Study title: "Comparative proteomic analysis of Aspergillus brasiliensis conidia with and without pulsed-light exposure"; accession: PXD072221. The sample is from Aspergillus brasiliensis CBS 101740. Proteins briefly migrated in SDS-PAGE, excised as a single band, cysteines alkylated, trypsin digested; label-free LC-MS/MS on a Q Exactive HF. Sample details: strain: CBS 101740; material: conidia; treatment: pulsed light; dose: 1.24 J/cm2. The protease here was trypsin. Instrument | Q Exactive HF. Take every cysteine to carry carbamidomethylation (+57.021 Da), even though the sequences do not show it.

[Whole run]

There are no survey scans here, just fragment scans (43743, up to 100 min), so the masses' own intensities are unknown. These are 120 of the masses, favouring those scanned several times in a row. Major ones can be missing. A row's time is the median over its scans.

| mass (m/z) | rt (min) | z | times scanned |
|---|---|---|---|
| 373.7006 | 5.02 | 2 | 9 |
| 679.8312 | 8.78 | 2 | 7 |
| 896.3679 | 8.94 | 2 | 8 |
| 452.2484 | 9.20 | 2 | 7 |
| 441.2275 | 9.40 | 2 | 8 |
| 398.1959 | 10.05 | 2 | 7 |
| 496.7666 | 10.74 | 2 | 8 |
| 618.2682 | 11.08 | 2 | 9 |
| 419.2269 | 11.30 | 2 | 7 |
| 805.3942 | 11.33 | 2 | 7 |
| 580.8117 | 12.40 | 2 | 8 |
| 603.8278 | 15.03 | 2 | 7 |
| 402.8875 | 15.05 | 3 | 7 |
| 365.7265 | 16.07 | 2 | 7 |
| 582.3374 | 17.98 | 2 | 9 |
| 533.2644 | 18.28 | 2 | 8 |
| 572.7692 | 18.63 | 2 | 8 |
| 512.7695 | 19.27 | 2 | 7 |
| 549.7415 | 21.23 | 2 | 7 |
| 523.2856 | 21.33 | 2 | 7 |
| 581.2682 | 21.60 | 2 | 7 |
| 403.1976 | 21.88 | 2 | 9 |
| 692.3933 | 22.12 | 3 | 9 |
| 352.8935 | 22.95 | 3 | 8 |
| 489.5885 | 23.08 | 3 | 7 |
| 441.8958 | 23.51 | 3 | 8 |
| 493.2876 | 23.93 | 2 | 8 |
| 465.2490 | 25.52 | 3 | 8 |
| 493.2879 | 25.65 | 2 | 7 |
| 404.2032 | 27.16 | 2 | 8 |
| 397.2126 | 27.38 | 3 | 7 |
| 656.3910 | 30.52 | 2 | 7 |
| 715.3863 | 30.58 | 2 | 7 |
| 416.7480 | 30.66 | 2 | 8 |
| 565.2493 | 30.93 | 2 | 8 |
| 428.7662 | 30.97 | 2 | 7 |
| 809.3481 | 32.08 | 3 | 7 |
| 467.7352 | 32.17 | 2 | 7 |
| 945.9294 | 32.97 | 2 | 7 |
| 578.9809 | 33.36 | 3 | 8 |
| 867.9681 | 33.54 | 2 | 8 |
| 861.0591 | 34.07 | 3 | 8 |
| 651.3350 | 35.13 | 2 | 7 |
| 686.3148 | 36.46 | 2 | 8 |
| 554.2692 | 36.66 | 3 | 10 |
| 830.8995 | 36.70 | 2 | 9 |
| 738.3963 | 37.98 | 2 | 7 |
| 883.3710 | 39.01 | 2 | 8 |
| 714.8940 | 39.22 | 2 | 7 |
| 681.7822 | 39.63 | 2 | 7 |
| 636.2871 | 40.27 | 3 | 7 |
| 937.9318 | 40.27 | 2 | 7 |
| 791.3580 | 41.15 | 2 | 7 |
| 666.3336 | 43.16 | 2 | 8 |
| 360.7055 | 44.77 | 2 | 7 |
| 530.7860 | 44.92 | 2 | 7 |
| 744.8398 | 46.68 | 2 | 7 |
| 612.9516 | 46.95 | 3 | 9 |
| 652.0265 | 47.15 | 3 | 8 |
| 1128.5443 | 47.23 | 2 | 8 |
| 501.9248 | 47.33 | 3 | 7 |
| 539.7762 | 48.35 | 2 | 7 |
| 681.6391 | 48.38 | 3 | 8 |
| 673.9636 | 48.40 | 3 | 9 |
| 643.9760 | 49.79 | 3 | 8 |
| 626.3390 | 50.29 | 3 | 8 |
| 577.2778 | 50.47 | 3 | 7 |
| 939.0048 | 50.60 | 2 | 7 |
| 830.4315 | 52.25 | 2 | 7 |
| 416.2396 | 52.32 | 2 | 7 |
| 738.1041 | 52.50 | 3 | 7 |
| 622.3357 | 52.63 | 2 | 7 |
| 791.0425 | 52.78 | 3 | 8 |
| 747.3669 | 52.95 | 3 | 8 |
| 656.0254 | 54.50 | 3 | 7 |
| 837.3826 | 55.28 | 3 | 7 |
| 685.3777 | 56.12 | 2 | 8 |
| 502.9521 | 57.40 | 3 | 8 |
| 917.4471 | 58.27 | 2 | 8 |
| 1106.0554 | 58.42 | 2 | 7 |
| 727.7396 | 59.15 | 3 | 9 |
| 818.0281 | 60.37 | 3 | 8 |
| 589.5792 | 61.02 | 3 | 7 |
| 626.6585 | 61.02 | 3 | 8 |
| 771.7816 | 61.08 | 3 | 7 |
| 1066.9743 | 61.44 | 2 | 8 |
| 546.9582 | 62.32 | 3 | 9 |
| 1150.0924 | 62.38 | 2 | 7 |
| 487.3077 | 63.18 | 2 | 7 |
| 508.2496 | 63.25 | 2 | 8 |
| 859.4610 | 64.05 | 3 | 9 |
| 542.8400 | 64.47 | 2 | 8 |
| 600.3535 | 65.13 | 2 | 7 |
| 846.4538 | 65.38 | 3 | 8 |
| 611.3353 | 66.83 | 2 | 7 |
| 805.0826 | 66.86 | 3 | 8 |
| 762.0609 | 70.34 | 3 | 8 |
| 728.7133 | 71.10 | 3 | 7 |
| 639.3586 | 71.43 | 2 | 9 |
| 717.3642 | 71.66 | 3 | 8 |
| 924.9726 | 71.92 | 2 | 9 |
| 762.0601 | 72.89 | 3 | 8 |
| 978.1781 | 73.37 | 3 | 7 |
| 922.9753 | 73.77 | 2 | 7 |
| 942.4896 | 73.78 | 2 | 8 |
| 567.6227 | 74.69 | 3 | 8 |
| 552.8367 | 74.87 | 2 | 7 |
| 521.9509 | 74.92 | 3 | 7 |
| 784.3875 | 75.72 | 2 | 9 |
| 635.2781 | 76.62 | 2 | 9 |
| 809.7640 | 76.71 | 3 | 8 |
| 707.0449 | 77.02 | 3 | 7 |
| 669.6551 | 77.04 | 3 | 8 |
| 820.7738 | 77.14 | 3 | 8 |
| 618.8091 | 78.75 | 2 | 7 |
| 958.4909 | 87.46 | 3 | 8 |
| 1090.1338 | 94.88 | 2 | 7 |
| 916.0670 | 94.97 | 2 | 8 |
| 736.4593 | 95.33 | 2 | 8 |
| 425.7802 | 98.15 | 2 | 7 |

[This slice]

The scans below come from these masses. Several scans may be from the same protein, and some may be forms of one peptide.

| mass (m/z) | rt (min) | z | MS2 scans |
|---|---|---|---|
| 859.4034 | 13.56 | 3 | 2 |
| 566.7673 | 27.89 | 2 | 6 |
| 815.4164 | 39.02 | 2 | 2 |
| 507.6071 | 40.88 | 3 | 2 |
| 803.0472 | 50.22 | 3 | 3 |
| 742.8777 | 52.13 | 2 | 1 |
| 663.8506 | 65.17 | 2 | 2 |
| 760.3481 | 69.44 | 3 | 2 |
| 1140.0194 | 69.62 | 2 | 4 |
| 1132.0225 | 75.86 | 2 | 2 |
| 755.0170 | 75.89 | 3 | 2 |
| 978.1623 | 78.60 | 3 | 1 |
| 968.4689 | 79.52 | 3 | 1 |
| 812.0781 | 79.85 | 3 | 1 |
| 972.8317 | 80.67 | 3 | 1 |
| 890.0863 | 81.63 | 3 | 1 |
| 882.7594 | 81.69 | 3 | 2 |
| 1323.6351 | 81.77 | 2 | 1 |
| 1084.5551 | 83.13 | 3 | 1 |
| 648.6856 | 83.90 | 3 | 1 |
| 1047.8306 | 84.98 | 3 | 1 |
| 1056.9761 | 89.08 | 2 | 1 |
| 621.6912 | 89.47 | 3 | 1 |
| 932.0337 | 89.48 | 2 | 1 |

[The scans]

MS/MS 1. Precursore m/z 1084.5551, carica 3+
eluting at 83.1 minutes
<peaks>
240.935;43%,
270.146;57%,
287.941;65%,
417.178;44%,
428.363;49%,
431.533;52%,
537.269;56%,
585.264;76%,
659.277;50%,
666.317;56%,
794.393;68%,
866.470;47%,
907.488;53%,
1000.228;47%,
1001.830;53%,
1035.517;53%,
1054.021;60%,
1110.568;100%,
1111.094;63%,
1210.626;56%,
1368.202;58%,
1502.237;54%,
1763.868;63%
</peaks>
Match: FVPATWEQALTEISSAQQNLQLKENEFK picked at isotope +2
How sure: 90%
Also possible: nothing close
Fragment assignments:
<peaks>
240.935;43% (?),
270.146;57% (?),
287.941;65% (?),
417.178;44% (?),
428.363;49% (?),
431.533;52% (?),
537.269;56% (y4),
585.264;76% (internal PATWE),
659.277;50% (?),
666.317;56% (?),
794.393;68% (y6),
866.470;47% (?),
907.488;53% (y7),
1000.228;47% (?),
1001.830;53% (y26^3),
1035.517;53% (y8),
1054.021;60% (y18^2),
1110.568;100% (y19^2),
1111.094;63% (?),
1210.626;56% (?),
1368.202;58% (?),
1502.237;54% (y26^2),
1763.868;63% (y15)
</peaks>

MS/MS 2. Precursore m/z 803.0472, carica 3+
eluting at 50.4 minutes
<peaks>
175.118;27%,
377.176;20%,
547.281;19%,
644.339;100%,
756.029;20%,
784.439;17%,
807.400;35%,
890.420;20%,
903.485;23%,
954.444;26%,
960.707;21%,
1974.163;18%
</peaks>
Match: KDLYGNIVM(+15.99)SGGTTM(+15.99)YPGISDR
How sure: 90%
Also possible: nothing close
Fragment assignments:
<peaks>
175.118;27% (y1),
377.176;20% (y3),
547.281;19% (y5),
644.339;100% (y6),
756.029;20% (?),
784.439;17% (?),
807.400;35% (y7),
890.420;20% (?),
903.485;23% (b8),
954.444;26% (y8),
960.707;21% (?),
1974.163;18% (?)
</peaks>

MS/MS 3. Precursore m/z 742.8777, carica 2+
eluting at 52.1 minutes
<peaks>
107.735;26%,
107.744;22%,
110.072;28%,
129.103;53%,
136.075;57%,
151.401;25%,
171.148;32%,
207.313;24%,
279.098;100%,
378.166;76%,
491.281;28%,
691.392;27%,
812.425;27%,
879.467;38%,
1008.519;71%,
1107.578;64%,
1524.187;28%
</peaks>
Match: YDVVESTSLGSLSK
How sure: 90%
Also possible: nothing close
Fragment assignments:
<peaks>
107.735;26% (?),
107.744;22% (?),
110.072;28% (?),
129.103;53% (y1-H2O),
136.075;57% (imm Y),
151.401;25% (?),
171.148;32% (?),
207.313;24% (?),
279.098;100% (b2),
378.166;76% (b3),
491.281;28% (y5),
691.392;27% (y7),
812.425;27% (?),
879.467;38% (y9),
1008.519;71% (y10),
1107.578;64% (y11),
1524.187;28% (?)
</peaks>

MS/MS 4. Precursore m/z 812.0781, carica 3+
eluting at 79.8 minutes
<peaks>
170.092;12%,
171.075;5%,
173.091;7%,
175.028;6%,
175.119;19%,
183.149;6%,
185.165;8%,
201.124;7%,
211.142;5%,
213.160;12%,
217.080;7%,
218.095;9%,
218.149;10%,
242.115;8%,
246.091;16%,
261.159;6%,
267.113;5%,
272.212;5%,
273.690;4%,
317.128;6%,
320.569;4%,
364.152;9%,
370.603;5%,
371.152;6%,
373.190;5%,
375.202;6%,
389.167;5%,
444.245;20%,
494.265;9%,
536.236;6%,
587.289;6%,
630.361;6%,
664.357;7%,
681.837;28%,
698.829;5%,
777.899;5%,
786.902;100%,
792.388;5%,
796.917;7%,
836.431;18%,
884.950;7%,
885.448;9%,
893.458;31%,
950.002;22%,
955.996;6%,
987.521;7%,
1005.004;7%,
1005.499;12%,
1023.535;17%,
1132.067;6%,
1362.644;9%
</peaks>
Match: ATSEFLNVPLPYDDIEALRDR
How sure: 99%
Also possible: nothing close
Fragment assignments:
<peaks>
170.092;12% (?),
171.075;5% (?),
173.091;7% (b2),
175.028;6% (?),
175.119;19% (y1),
183.149;6% (internal PL-CO),
185.165;8% (?),
201.124;7% (?),
211.142;5% (internal PL),
213.160;12% (?),
217.080;7% (internal SE),
218.095;9% (?),
218.149;10% (?),
242.115;8% (b3-H2O),
246.091;16% (?),
261.159;6% (internal FL),
267.113;5% (?),
272.212;5% (?),
273.690;4% (?),
317.128;6% (?),
320.569;4% (?),
364.152;9% (internal SEF),
370.603;5% (?),
371.152;6% (b4-H2O),
373.190;5% (?),
375.202;6% (internal FLN),
389.167;5% (b4),
444.245;20% (?),
494.265;9% (y8^2),
536.236;6% (b5),
587.289;6% (?),
630.361;6% (y5),
664.357;7% (?),
681.837;28% (y11^2),
698.829;5% (?),
777.899;5% (y13-H2O^2),
786.902;100% (y13^2),
792.388;5% (?),
796.917;7% (?),
836.431;18% (y14^2),
884.950;7% (y15-NH3^2),
885.448;9% (y15-NH3^2 iso1),
893.458;31% (y15^2),
950.002;22% (y16^2),
955.996;6% (?),
987.521;7% (y8),
1005.004;7% (?),
1005.499;12% (?),
1023.535;17% (y17^2),
1132.067;6% (?),
1362.644;9% (y11)
</peaks>

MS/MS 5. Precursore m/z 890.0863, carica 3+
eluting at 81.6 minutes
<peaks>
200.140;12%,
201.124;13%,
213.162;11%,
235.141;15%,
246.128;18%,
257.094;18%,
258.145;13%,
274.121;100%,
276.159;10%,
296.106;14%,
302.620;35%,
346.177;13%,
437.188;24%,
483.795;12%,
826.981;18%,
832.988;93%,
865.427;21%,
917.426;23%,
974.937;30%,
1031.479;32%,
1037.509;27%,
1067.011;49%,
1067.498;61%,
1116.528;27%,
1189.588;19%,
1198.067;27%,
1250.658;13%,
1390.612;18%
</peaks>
Match: LCYVALDFEQEIQTASQSSSLEK plus a sodium ion in place of a proton (+21.982 Da), site not determined
How sure: 40%
Also possible: other (confidence 60%)
Fragment assignments:
<peaks>
200.140;12% (?),
201.124;13% (internal SL),
213.162;11% (?),
235.141;15% (?),
246.128;18% (a2),
257.094;18% (?),
258.145;13% (y2-H2O),
274.121;100% (b2),
276.159;10% (y2),
296.106;14% (?),
302.620;35% (?),
346.177;13% (?),
437.188;24% (b3),
483.795;12% (?),
826.981;18% (?),
832.988;93% (?),
865.427;21% (y8),
917.426;23% (y16^2),
974.937;30% (y17^2),
1031.479;32% (y18^2),
1037.509;27% (y10),
1067.011;49% (y19^2),
1067.498;61% (?),
1116.528;27% (y20^2),
1189.588;19% (?),
1198.067;27% (y21^2),
1250.658;13% (?),
1390.612;18% (b11)
</peaks>

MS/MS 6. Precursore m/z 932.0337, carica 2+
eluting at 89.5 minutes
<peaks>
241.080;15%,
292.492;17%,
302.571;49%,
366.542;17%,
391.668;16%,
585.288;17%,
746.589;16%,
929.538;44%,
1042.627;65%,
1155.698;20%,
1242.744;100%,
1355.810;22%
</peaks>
Match: TATFSISILQVIDTVVR
How sure: 90%
Also possible: nothing close
Fragment assignments:
<peaks>
241.080;15% (?),
292.492;17% (?),
302.571;49% (?),
366.542;17% (?),
391.668;16% (?),
585.288;17% (?),
746.589;16% (?),
929.538;44% (y8),
1042.627;65% (y9),
1155.698;20% (y10),
1242.744;100% (y11),
1355.810;22% (y12)
</peaks>

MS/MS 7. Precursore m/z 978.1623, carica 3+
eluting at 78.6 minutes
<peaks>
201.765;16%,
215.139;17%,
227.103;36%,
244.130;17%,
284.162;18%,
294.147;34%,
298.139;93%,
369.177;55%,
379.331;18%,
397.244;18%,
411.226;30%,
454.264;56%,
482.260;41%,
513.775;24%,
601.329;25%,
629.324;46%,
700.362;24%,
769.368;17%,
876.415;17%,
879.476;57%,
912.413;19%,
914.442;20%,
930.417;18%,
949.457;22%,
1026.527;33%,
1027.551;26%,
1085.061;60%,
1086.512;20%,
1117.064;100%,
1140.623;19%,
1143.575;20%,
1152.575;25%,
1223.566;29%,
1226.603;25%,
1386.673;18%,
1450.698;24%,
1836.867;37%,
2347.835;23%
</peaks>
Match: APEALFAPSVLGLESGGIHETTFNSIM(+15.99)K
How sure: 90%
Also possible: nothing close
Fragment assignments:
<peaks>
201.765;16% (?),
215.139;17% (?),
227.103;36% (internal PE),
244.130;17% (?),
284.162;18% (internal PSV),
294.147;34% (y2),
298.139;93% (b3),
369.177;55% (b4),
379.331;18% (?),
397.244;18% (internal PSVL),
411.226;30% (internal PEAL),
454.264;56% (a5),
482.260;41% (b5),
513.775;24% (?),
601.329;25% (a6),
629.324;46% (b6),
700.362;24% (b7),
769.368;17% (y14^2),
876.415;17% (?),
879.476;57% (?),
912.413;19% (?),
914.442;20% (?),
930.417;18% (?),
949.457;22% (?),
1026.527;33% (?),
1027.551;26% (?),
1085.061;60% (y21-CH4SO^2),
1086.512;20% (y9),
1117.064;100% (y21^2),
1140.623;19% (?),
1143.575;20% (y22-H2O^2),
1152.575;25% (y22^2),
1223.566;29% (y10),
1226.603;25% (?),
1386.673;18% (?),
1450.698;24% (y13),
1836.867;37% (y17),
2347.835;23% (?)
</peaks>

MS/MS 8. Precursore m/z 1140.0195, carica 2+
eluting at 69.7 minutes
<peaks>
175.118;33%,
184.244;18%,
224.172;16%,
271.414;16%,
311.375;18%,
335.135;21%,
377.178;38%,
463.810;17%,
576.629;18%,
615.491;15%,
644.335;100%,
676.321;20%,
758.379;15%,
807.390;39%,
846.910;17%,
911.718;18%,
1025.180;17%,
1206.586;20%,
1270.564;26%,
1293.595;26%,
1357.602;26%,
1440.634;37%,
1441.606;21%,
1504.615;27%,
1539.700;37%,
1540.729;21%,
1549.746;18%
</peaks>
Against scan 2, the neutral mass is about 128.10 Da lighter. Recurring here: scan 2's y1, y3, y6 and y7.
Match: DLYGNIVM(+15.99)SGGTTM(+15.99)YPGISDR
How sure: 90%
Also possible: nothing close
Fragment assignments:
<peaks>
175.118;33% (y1),
184.244;18% (?),
224.172;16% (?),
271.414;16% (?),
311.375;18% (?),
335.135;21% (internal YGN),
377.178;38% (y3),
463.810;17% (?),
576.629;18% (?),
615.491;15% (?),
644.335;100% (y6),
676.321;20% (b6),
758.379;15% (b7-NH3),
807.390;39% (y7),
846.910;17% (?),
911.718;18% (?),
1025.180;17% (?),
1206.586;20% (?),
1270.564;26% (y12),
1293.595;26% (y13-CH4SO),
1357.602;26% (y13),
1440.634;37% (y14-CH4SO),
1441.606;21% (?),
1504.615;27% (y14),
1539.700;37% (y15-CH4SO),
1540.729;21% (?),
1549.746;18% (?)
</peaks>

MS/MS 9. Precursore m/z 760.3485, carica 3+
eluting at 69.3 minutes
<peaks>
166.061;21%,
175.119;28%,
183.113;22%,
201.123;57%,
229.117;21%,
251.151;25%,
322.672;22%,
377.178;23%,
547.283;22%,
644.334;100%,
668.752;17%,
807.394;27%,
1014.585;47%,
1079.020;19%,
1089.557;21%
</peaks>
Same neutral mass as scan 8, in a different charge state and at about the same time. The peaks in common include that scan's y1, y3, y6 and y7.
Match: DLYGNIVM(+15.99)SGGTTM(+15.99)YPGISDR
How sure: 90%
Also possible: nothing close
Fragment assignments:
<peaks>
166.061;21% (?),
175.119;28% (y1),
183.113;22% (?),
201.123;57% (a2),
229.117;21% (b2),
251.151;25% (?),
322.672;22% (y6^2),
377.178;23% (y3),
547.283;22% (y5),
644.334;100% (y6),
668.752;17% (?),
807.394;27% (y7),
1014.585;47% (?),
1079.020;19% (?),
1089.557;21% (?)
</peaks>

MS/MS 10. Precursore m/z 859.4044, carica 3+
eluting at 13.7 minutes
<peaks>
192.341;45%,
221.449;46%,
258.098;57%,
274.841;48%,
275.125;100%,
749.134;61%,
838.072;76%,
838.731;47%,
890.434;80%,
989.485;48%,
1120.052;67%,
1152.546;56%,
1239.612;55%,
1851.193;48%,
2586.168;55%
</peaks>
Match: HHGIM(+15.99)IGM(+15.99)GQKDSYVGDEAQSKR
How sure: 60%
Also possible: other (confidence 40%)
Fragment assignments:
<peaks>
192.341;45% (?),
221.449;46% (?),
258.098;57% (?),
274.841;48% (?),
275.125;100% (b2),
749.134;61% (?),
838.072;76% (precursor-CH4SO^3),
838.731;47% (?),
890.434;80% (y8),
989.485;48% (y9),
1120.052;67% (?),
1152.546;56% (y10),
1239.612;55% (y11),
1851.193;48% (?),
2586.168;55% (?)
</peaks>

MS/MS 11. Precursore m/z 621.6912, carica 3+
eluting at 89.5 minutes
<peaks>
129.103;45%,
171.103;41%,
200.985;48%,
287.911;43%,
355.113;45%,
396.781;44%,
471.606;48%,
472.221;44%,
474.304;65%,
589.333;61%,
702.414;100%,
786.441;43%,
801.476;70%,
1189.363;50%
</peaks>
Match: TATFSISILQVIDTVVR
How sure: 90%
Also possible: nothing close
Fragment assignments:
<peaks>
129.103;45% (?),
171.103;41% (?),
200.985;48% (?),
287.911;43% (?),
355.113;45% (?),
396.781;44% (?),
471.606;48% (?),
472.221;44% (?),
474.304;65% (y4),
589.333;61% (y5),
702.414;100% (y6),
786.441;43% (?),
801.476;70% (y7),
1189.363;50% (?)
</peaks>

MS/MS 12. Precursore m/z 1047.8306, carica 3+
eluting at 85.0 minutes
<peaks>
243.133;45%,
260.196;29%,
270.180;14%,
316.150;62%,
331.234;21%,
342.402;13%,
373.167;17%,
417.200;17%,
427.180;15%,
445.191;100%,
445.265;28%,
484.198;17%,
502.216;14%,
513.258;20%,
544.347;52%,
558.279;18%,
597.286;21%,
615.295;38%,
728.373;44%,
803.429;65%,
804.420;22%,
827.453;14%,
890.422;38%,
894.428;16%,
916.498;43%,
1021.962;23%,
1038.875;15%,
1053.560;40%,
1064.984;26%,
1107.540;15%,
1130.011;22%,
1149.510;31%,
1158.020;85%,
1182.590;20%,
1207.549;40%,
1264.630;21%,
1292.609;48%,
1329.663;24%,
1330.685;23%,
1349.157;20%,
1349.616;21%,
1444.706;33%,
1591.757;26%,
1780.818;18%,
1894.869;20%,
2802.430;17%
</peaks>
Match: SDLEIGLVGESFDSTFDFEHLGSDVNALK
How sure: 99%
Also possible: nothing close
Fragment assignments:
<peaks>
243.133;45% (internal LE),
260.196;29% (y2),
270.180;14% (internal GLV),
316.150;62% (b3),
331.234;21% (y3),
342.402;13% (?),
373.167;17% (internal VGES),
417.200;17% (?),
427.180;15% (b4-H2O),
445.191;100% (b4),
445.265;28% (?),
484.198;17% (?),
502.216;14% (?),
513.258;20% (?),
544.347;52% (y5),
558.279;18% (b5),
597.286;21% (b6-H2O),
615.295;38% (b6),
728.373;44% (b7),
803.429;65% (y8),
804.420;22% (?),
827.453;14% (b8),
890.422;38% (y16^2),
894.428;16% (?),
916.498;43% (y9),
1021.962;23% (?),
1038.875;15% (?),
1053.560;40% (y10),
1064.984;26% (y19^2),
1107.540;15% (?),
1130.011;22% (?),
1149.510;31% (y21-NH3^2),
1158.020;85% (y21^2),
1182.590;20% (y11),
1207.549;40% (y22^2),
1264.630;21% (?),
1292.609;48% (y24^2),
1329.663;24% (y12),
1330.685;23% (?),
1349.157;20% (y25^2),
1349.616;21% (?),
1444.706;33% (y13),
1591.757;26% (y14),
1780.818;18% (?),
1894.869;20% (y17),
2802.430;17% (?)
</peaks>

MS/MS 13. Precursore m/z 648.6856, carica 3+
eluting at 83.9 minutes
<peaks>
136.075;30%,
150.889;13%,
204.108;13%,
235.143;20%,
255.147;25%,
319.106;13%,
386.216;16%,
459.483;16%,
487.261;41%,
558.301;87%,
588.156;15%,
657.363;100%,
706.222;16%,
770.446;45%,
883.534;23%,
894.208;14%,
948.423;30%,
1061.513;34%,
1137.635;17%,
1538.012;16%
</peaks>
Match: VYGIEEADAILLVATNPR
How sure: 90%
Also possible: nothing close
Fragment assignments:
<peaks>
136.075;30% (imm Y),
150.889;13% (?),
204.108;13% (?),
235.143;20% (a2),
255.147;25% (y2-NH3),
319.106;13% (?),
386.216;16% (y3),
459.483;16% (?),
487.261;41% (y4),
558.301;87% (y5),
588.156;15% (?),
657.363;100% (y6),
706.222;16% (?),
770.446;45% (y7),
883.534;23% (y8),
894.208;14% (?),
948.423;30% (b9),
1061.513;34% (b10),
1137.635;17% (?),
1538.012;16% (?)
</peaks>

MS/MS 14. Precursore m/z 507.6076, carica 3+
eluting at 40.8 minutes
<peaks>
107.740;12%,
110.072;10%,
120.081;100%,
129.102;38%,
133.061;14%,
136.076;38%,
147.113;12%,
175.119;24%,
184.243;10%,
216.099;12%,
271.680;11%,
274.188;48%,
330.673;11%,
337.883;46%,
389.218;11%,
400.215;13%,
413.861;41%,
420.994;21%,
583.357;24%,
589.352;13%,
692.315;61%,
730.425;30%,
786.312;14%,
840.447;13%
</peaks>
Match: KGVAINFVTSDDVR
How sure: 90%
Also possible: nothing close
Fragment assignments:
<peaks>
107.740;12% (?),
110.072;10% (?),
120.081;100% (imm F),
129.102;38% (?),
133.061;14% (?),
136.076;38% (?),
147.113;12% (?),
175.119;24% (y1),
184.243;10% (?),
216.099;12% (?),
271.680;11% (?),
274.188;48% (y2),
330.673;11% (?),
337.883;46% (?),
389.218;11% (y3),
400.215;13% (?),
413.861;41% (?),
420.994;21% (?),
583.357;24% (b6),
589.352;13% (?),
692.315;61% (y6),
730.425;30% (b7),
786.312;14% (?),
840.447;13% (?)
</peaks>

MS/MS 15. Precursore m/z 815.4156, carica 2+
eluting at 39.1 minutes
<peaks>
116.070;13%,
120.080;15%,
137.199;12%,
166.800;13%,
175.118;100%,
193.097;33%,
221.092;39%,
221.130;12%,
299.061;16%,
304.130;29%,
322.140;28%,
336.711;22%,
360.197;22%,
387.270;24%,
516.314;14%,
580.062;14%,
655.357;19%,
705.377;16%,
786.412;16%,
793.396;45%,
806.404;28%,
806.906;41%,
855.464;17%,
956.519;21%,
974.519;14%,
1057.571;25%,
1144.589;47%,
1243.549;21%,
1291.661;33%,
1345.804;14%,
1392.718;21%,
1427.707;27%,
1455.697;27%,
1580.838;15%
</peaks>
Match: GYTFSTTAEREIVR
How sure: 90%
Also possible: nothing close
Fragment assignments:
<peaks>
116.070;13% (?),
120.080;15% (imm F),
137.199;12% (?),
166.800;13% (?),
175.118;100% (y1),
193.097;33% (a2),
221.092;39% (b2),
221.130;12% (?),
299.061;16% (?),
304.130;29% (b3-H2O),
322.140;28% (b3),
336.711;22% (?),
360.197;22% (?),
387.270;24% (y3),
516.314;14% (y4),
580.062;14% (?),
655.357;19% (?),
705.377;16% (y12^2),
786.412;16% (?),
793.396;45% (?),
806.404;28% (precursor-H2O^2),
806.906;41% (precursor-NH3^2),
855.464;17% (y7-NH3),
956.519;21% (y8-NH3),
974.519;14% (?),
1057.571;25% (y9-NH3),
1144.589;47% (y10-NH3),
1243.549;21% (b11),
1291.661;33% (y11-NH3),
1345.804;14% (?),
1392.718;21% (y12-NH3),
1427.707;27% (a13),
1455.697;27% (b13),
1580.838;15% (?)
</peaks>

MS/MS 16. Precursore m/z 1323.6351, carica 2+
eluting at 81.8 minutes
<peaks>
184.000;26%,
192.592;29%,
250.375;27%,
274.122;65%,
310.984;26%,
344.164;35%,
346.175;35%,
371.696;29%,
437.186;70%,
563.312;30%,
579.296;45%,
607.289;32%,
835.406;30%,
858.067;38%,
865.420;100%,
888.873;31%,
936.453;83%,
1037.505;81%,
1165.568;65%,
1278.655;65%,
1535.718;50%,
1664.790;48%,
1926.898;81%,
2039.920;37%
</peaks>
Match: LCYVALDFEQEIQTASQSSSLEK
How sure: 99%
Also possible: nothing close
Fragment assignments:
<peaks>
184.000;26% (?),
192.592;29% (?),
250.375;27% (?),
274.122;65% (b2),
310.984;26% (?),
344.164;35% (?),
346.175;35% (?),
371.696;29% (?),
437.186;70% (b3),
563.312;30% (y5),
579.296;45% (a5),
607.289;32% (b5),
835.406;30% (b7),
858.067;38% (?),
865.420;100% (y8),
888.873;31% (?),
936.453;83% (y9),
1037.505;81% (y10),
1165.568;65% (y11),
1278.655;65% (y12),
1535.718;50% (?),
1664.790;48% (y15),
1926.898;81% (y17),
2039.920;37% (?)
</peaks>

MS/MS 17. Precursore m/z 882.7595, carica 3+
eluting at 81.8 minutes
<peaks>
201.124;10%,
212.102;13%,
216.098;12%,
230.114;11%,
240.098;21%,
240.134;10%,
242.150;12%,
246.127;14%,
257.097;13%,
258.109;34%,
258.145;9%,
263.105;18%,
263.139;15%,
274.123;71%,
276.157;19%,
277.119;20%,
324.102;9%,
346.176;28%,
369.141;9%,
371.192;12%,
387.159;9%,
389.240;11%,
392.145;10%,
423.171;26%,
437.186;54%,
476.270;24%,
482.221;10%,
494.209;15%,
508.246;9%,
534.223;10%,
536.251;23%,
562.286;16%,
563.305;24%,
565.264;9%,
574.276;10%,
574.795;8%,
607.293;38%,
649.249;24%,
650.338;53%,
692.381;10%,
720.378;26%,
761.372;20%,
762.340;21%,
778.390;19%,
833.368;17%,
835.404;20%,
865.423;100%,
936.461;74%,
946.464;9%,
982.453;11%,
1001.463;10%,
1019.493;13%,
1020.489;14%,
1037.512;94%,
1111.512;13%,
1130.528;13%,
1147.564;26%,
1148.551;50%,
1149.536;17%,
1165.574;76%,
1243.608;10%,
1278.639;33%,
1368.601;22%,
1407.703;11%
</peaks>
Same neutral mass as scan 16, in a different charge state and at about the same time. The peaks in common include that scan's b5, b7, y5, y8, y9, y10, y11 and y12.
Match: LCYVALDFEQEIQTASQSSSLEK
How sure: 99%
Also possible: nothing close
Fragment assignments:
<peaks>
201.124;10% (internal SL),
212.102;13% (internal QT-H2O),
216.098;12% (internal SQ),
230.114;11% (internal QT),
240.098;21% (internal EQ-H2O),
240.134;10% (?),
242.150;12% (internal IQ),
246.127;14% (a2),
257.097;13% (?),
258.109;34% (internal EQ),
258.145;9% (y2-H2O),
263.105;18% (internal DF),
263.139;15% (internal YV),
274.123;71% (b2),
276.157;19% (y2),
277.119;20% (internal FE),
324.102;9% (internal CY),
346.176;28% (?),
369.141;9% (?),
371.192;12% (internal QEI),
387.159;9% (?),
389.240;11% (y3),
392.145;10% (internal DFE),
423.171;26% (internal CYV),
437.186;54% (b3),
476.270;24% (y4),
482.221;10% (?),
494.209;15% (internal CYVA),
508.246;9% (?),
534.223;10% (internal FEQE),
536.251;23% (b4),
562.286;16% (?),
563.305;24% (y5),
565.264;9% (?),
574.276;10% (y11-H2O^2),
574.795;8% (?),
607.293;38% (b5),
649.249;24% (?),
650.338;53% (y6),
692.381;10% (a6),
720.378;26% (b6),
761.372;20% (y7-NH3),
762.340;21% (?),
778.390;19% (y7),
833.368;17% (?),
835.404;20% (b7),
865.423;100% (y8),
936.461;74% (y9),
946.464;9% (?),
982.453;11% (b8),
1001.463;10% (?),
1019.493;13% (y10-H2O),
1020.489;14% (y18^2),
1037.512;94% (y10),
1111.512;13% (b9),
1130.528;13% (?),
1147.564;26% (y11-H2O),
1148.551;50% (y11-NH3),
1149.536;17% (?),
1165.574;76% (y11),
1243.608;10% (?),
1278.639;33% (y12),
1368.601;22% (b11),
1407.703;11% (y13)
</peaks>

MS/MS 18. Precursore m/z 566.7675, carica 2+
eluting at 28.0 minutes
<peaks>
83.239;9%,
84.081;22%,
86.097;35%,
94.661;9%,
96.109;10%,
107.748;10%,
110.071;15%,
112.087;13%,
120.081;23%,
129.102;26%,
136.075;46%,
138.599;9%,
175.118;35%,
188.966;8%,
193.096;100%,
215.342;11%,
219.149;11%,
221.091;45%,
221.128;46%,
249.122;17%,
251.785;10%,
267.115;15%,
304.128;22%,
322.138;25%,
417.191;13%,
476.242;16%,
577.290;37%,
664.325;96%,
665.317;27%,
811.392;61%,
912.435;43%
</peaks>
Against scan 15, the neutral mass is about 497.30 Da lighter. Recurring here: that scan's b2, b3 and y1.
Match: GYTFSTTAER
How sure: 99%
Also possible: nothing close
Fragment assignments:
<peaks>
83.239;9% (?),
84.081;22% (?),
86.097;35% (?),
94.661;9% (?),
96.109;10% (?),
107.748;10% (?),
110.071;15% (?),
112.087;13% (imm R-NH3),
120.081;23% (imm F),
129.102;26% (?),
136.075;46% (imm Y),
138.599;9% (?),
175.118;35% (y1),
188.966;8% (?),
193.096;100% (a2),
215.342;11% (?),
219.149;11% (?),
221.091;45% (b2),
221.128;46% (internal TF-CO),
249.122;17% (internal TF),
251.785;10% (?),
267.115;15% (?),
304.128;22% (b3-H2O),
322.138;25% (b3),
417.191;13% (?),
476.242;16% (y4),
577.290;37% (y5),
664.325;96% (y6),
665.317;27% (?),
811.392;61% (y7),
912.435;43% (y8)
</peaks>

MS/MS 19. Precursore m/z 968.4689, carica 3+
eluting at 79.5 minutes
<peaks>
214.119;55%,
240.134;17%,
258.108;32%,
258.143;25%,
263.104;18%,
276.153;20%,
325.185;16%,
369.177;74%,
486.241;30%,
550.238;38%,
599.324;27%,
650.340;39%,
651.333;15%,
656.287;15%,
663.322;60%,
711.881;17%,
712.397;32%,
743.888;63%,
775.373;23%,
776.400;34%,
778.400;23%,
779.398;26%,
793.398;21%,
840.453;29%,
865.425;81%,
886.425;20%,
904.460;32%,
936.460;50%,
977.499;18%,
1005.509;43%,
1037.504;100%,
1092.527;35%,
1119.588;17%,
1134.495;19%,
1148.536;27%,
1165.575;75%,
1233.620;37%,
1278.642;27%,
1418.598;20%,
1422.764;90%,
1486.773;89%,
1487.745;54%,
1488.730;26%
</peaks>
Compared with scan 17, the neutral mass is about 257.13 Da heavier. Recurring here: that scan's y2, y6, y7, y8, y9, y10, y11 and y12. Moved by the same mass: scan 17's b4 to 793.398 (b6 here), b6 to 977.499 (b8 here), b7 to 1092.527 (b9 here).
Match: EKLCYVALDFEQEIQTASQSSSLEK
How sure: 99%
Also possible: nothing close
Fragment assignments:
<peaks>
214.119;55% (?),
240.134;17% (b2-H2O),
258.108;32% (?),
258.143;25% (b2),
263.104;18% (?),
276.153;20% (y2),
325.185;16% (?),
369.177;74% (?),
486.241;30% (?),
550.238;38% (?),
599.324;27% (?),
650.340;39% (y6),
651.333;15% (?),
656.287;15% (?),
663.322;60% (?),
711.881;17% (?),
712.397;32% (?),
743.888;63% (?),
775.373;23% (b6-H2O),
776.400;34% (?),
778.400;23% (y7),
779.398;26% (?),
793.398;21% (b6),
840.453;29% (?),
865.425;81% (y8),
886.425;20% (?),
904.460;32% (?),
936.460;50% (y9),
977.499;18% (b8),
1005.509;43% (?),
1037.504;100% (y10),
1092.527;35% (b9),
1119.588;17% (?),
1134.495;19% (?),
1148.536;27% (y11-NH3),
1165.575;75% (y11),
1233.620;37% (?),
1278.642;27% (y12),
1418.598;20% (?),
1422.764;90% (?),
1486.773;89% (?),
1487.745;54% (?),
1488.730;26% (?)
</peaks>

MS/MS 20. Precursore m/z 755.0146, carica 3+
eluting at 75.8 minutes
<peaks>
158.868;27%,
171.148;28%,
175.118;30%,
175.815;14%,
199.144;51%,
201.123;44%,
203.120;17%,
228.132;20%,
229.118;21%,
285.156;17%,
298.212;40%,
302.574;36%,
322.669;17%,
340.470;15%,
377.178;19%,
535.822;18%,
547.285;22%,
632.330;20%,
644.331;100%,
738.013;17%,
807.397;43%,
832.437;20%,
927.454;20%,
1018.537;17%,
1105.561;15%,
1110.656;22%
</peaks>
Relative to scan 9, this peptide measures about 16.00 Da lighter. Shared peaks include that scan's b2, y1, y3, y5, y6, y6^2 and y7.
Match: DLYGNIVMSGGTTM(+15.99)YPGISDR
How sure: 55%
Also possible: DLYGNIVM(+15.99)SGGTTMYPGISDR (confidence 35%)
Positional isomers that this scan does not fully resolve.
Fragment assignments, taking the likeliest candidate:
<peaks>
158.868;27% (?),
171.148;28% (?),
175.118;30% (y1),
175.815;14% (?),
199.144;51% (?),
201.123;44% (a2),
203.120;17% (?),
228.132;20% (internal NI),
229.118;21% (b2),
285.156;17% (internal GNI),
298.212;40% (?),
302.574;36% (?),
322.669;17% (y6^2),
340.470;15% (?),
377.178;19% (y3),
535.822;18% (?),
547.285;22% (y5),
632.330;20% (?),
644.331;100% (y6),
738.013;17% (?),
807.397;43% (y7),
832.437;20% (?),
927.454;20% (?),
1018.537;17% (?),
1105.561;15% (?),
1110.656;22% (?)
</peaks>

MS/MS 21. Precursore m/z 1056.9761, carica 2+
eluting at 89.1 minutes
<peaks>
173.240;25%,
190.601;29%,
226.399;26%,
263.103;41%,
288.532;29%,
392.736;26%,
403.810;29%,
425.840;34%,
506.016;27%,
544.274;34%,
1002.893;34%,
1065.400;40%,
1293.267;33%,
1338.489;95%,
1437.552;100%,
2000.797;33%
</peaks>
Match: DFVSLIVSWDESEGDEER picked at isotope +1
How sure: 60%
Also possible: other (confidence 40%)
Fragment assignments:
<peaks>
173.240;25% (?),
190.601;29% (?),
226.399;26% (?),
263.103;41% (b2),
288.532;29% (?),
392.736;26% (?),
403.810;29% (?),
425.840;34% (?),
506.016;27% (?),
544.274;34% (b5-H2O),
1002.893;34% (?),
1065.400;40% (y9),
1293.267;33% (?),
1338.489;95% (y11),
1437.552;100% (y12),
2000.797;33% (?)
</peaks>

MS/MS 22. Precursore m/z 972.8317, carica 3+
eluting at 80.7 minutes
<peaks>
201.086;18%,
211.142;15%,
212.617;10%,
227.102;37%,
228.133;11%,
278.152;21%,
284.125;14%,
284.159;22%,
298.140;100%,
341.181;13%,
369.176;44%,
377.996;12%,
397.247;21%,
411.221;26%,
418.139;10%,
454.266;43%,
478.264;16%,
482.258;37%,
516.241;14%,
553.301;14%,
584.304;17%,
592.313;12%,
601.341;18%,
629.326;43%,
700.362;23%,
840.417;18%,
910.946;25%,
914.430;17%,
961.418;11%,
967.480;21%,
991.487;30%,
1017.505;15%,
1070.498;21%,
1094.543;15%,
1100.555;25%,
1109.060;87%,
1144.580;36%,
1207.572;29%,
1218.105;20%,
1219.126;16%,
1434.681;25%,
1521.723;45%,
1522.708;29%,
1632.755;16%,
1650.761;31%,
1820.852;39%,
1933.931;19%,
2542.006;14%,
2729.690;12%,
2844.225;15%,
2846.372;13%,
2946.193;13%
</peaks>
Against scan 7, this peptide measures about 15.99 Da lighter. The peaks in common include scan 7's b3, b4, b5, b6 and b7. Moved by the same mass: that scan's y2 to 278.152, y9 to 1070.498, y10 to 1207.572, y13 to 1434.681, y17 to 1820.852.
Match: APEALFAPSVLGLESGGIHETTFNSIMK
How sure: 99%
Also possible: nothing close
Fragment assignments:
<peaks>
201.086;18% (internal EA),
211.142;15% (?),
212.617;10% (?),
227.102;37% (internal PE),
228.133;11% (internal GGI),
278.152;21% (y2),
284.125;14% (?),
284.159;22% (internal PSV),
298.140;100% (b3),
341.181;13% (a4),
369.176;44% (b4),
377.996;12% (?),
397.247;21% (?),
411.221;26% (internal PEAL),
418.139;10% (?),
454.266;43% (a5),
478.264;16% (y4),
482.258;37% (b5),
516.241;14% (?),
553.301;14% (?),
584.304;17% (?),
592.313;12% (y5),
601.341;18% (?),
629.326;43% (b6),
700.362;23% (b7),
840.417;18% (y7),
910.946;25% (y17^2),
914.430;17% (?),
961.418;11% (?),
967.480;21% (y18^2),
991.487;30% (?),
1017.505;15% (?),
1070.498;21% (y9),
1094.543;15% (?),
1100.555;25% (y21-NH3^2),
1109.060;87% (y21^2),
1144.580;36% (y22^2),
1207.572;29% (y10),
1218.105;20% (y23^2),
1219.126;16% (?),
1434.681;25% (y13),
1521.723;45% (y14),
1522.708;29% (?),
1632.755;16% (y15-H2O),
1650.761;31% (y15),
1820.852;39% (y17),
1933.931;19% (y18),
2542.006;14% (?),
2729.690;12% (?),
2844.225;15% (?),
2846.372;13% (?),
2946.193;13% (?)
</peaks>

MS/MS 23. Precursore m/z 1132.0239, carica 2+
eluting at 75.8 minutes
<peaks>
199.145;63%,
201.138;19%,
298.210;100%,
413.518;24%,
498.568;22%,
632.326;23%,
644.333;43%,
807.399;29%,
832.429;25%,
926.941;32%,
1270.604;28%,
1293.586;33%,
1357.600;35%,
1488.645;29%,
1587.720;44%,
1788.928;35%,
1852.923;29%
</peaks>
Relative to scan 8, this peptide measures about 15.99 Da lighter. Recurring here: scan 8's y6, y7 and y13. Moved by the same mass: that scan's y14 to 1488.645.
Match: DLYGNIVMSGGTTM(+15.99)YPGISDR
How sure: 90%
Also possible: nothing close
Fragment assignments:
<peaks>
199.145;63% (?),
201.138;19% (?),
298.210;100% (?),
413.518;24% (?),
498.568;22% (?),
632.326;23% (?),
644.333;43% (y6),
807.399;29% (y7),
832.429;25% (?),
926.941;32% (?),
1270.604;28% (?),
1293.586;33% (?),
1357.600;35% (y13),
1488.645;29% (y14),
1587.720;44% (y15),
1788.928;35% (?),
1852.923;29% (?)
</peaks>

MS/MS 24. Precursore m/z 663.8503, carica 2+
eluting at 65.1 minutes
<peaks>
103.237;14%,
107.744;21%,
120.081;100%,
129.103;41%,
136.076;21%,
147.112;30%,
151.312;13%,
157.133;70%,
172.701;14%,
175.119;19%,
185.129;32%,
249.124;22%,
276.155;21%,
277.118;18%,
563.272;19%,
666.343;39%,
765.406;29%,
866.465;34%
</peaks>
Match: AIFETVGSFVEK
How sure: 99%
Also possible: nothing close
Fragment assignments:
<peaks>
103.237;14% (?),
107.744;21% (?),
120.081;100% (imm F),
129.103;41% (y1-H2O),
136.076;21% (?),
147.112;30% (y1),
151.312;13% (?),
157.133;70% (a2),
172.701;14% (?),
175.119;19% (?),
185.129;32% (b2),
249.124;22% (internal FE-CO),
276.155;21% (y2),
277.118;18% (internal FE),
563.272;19% (y10-NH3^2),
666.343;39% (y6),
765.406;29% (y7),
866.465;34% (y8)
</peaks>

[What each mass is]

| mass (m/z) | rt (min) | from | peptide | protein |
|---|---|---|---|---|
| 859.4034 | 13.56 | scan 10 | HHGIM(+15.99)IGM(+15.99)GQKDSYVGDEAQSKR (uncertain) | Actin, gamma (A0A1L9UBY1), if the peptide is right |
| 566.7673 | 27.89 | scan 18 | GYTFSTTAER | Actin, gamma (A0A1L9UBY1) |
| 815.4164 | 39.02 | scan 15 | GYTFSTTAEREIVR | Actin, gamma (A0A1L9UBY1) |
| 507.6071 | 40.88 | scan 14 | KGVAINFVTSDDVR | ATP-dependent RNA helicase FAL1 (A0A1L9UW26) |
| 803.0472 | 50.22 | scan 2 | KDLYGNIVM(+15.99)SGGTTM(+15.99)YPGISDR | Actin, gamma (A0A1L9UBY1) |
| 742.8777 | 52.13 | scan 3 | YDVVESTSLGSLSK | NADH-ubiquinone oxidoreductase 78 kDa subunit, mitochondrial (A0A1L9UC52) |
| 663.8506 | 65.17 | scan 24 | AIFETVGSFVEK | NADH-ubiquinone oxidoreductase 78 kDa subunit, mitochondrial (A0A1L9UC52) |
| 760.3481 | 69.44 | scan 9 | DLYGNIVM(+15.99)SGGTTM(+15.99)YPGISDR | Actin, gamma (A0A1L9UBY1) |
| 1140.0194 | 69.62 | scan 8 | DLYGNIVM(+15.99)SGGTTM(+15.99)YPGISDR | Actin, gamma (A0A1L9UBY1) |
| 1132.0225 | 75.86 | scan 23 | DLYGNIVMSGGTTM(+15.99)YPGISDR | Actin, gamma (A0A1L9UBY1) |
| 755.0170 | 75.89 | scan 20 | DLYGNIVMSGGTTM(+15.99)YPGISDR (site uncertain) | Actin, gamma (A0A1L9UBY1) |
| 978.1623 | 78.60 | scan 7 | APEALFAPSVLGLESGGIHETTFNSIM(+15.99)K | Actin, gamma (A0A1L9UBY1) |
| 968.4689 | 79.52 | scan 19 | EKLCYVALDFEQEIQTASQSSSLEK | Actin, gamma (A0A1L9UBY1) |
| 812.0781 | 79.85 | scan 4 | ATSEFLNVPLPYDDIEALRDR | NADH-ubiquinone oxidoreductase 78 kDa subunit, mitochondrial (A0A1L9UC52) |
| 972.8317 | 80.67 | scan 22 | APEALFAPSVLGLESGGIHETTFNSIMK | Actin, gamma (A0A1L9UBY1) |
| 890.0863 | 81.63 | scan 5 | LCYVALDFEQEIQTASQSSSLEK + a sodium ion in place of a proton (+21.982 Da) (site open) (only a guess) | Actin, gamma (A0A1L9UBY1), if the peptide is right |
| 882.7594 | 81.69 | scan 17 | LCYVALDFEQEIQTASQSSSLEK | Actin, gamma (A0A1L9UBY1) |
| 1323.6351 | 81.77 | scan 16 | LCYVALDFEQEIQTASQSSSLEK | Actin, gamma (A0A1L9UBY1) |
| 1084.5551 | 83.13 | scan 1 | FVPATWEQALTEISSAQQNLQLKENEFK picked at isotope +2 | NADH-ubiquinone oxidoreductase 78 kDa subunit, mitochondrial (A0A1L9UC52) |
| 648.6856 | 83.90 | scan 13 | VYGIEEADAILLVATNPR | NADH-ubiquinone oxidoreductase 78 kDa subunit, mitochondrial (A0A1L9UC52) |
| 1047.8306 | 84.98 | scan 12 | SDLEIGLVGESFDSTFDFEHLGSDVNALK | NADH-ubiquinone oxidoreductase 78 kDa subunit, mitochondrial (A0A1L9UC52) |
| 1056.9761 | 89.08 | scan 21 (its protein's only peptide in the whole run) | DFVSLIVSWDESEGDEER picked at isotope +1 (uncertain) | START domain-containing protein (A0A1L9UFS2), if the peptide is right (rests on one peptide) |
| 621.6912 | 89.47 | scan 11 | TATFSISILQVIDTVVR | ATP-dependent RNA helicase FAL1 (A0A1L9UW26) |
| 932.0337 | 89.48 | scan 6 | TATFSISILQVIDTVVR | ATP-dependent RNA helicase FAL1 (A0A1L9UW26) |

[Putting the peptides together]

- Scans 1, 3, 4, 12, 13 and 24: 6 peptides of NADH-ubiquinone oxidoreductase 78 kDa subunit, mitochondrial (ASPBRDRAFT_131030, A0A1L9UC52). These scans cover residues 317-344, 398-415, 432-460, 493-504, 627-647 and 658-671 of its 737 residues.
- Scans 2, 7, 8, 9, 15, 16, 17, 18, 19, 20, 22 and 23: 7 peptides of Actin, gamma (ASPBRDRAFT_46489, A0A1L9UBY1). These scans cover residues 197-210, 214-238, 257-284 and 291-312 of its 375 residues. Scans 5 and 10 may belong here too.
- Scans 6, 11 and 14: 2 peptides of ATP-dependent RNA helicase FAL1 (ASPBRDRAFT_71910, A0A1L9UW26). These scans cover residues 76-92 and 361-374 of its 399 residues.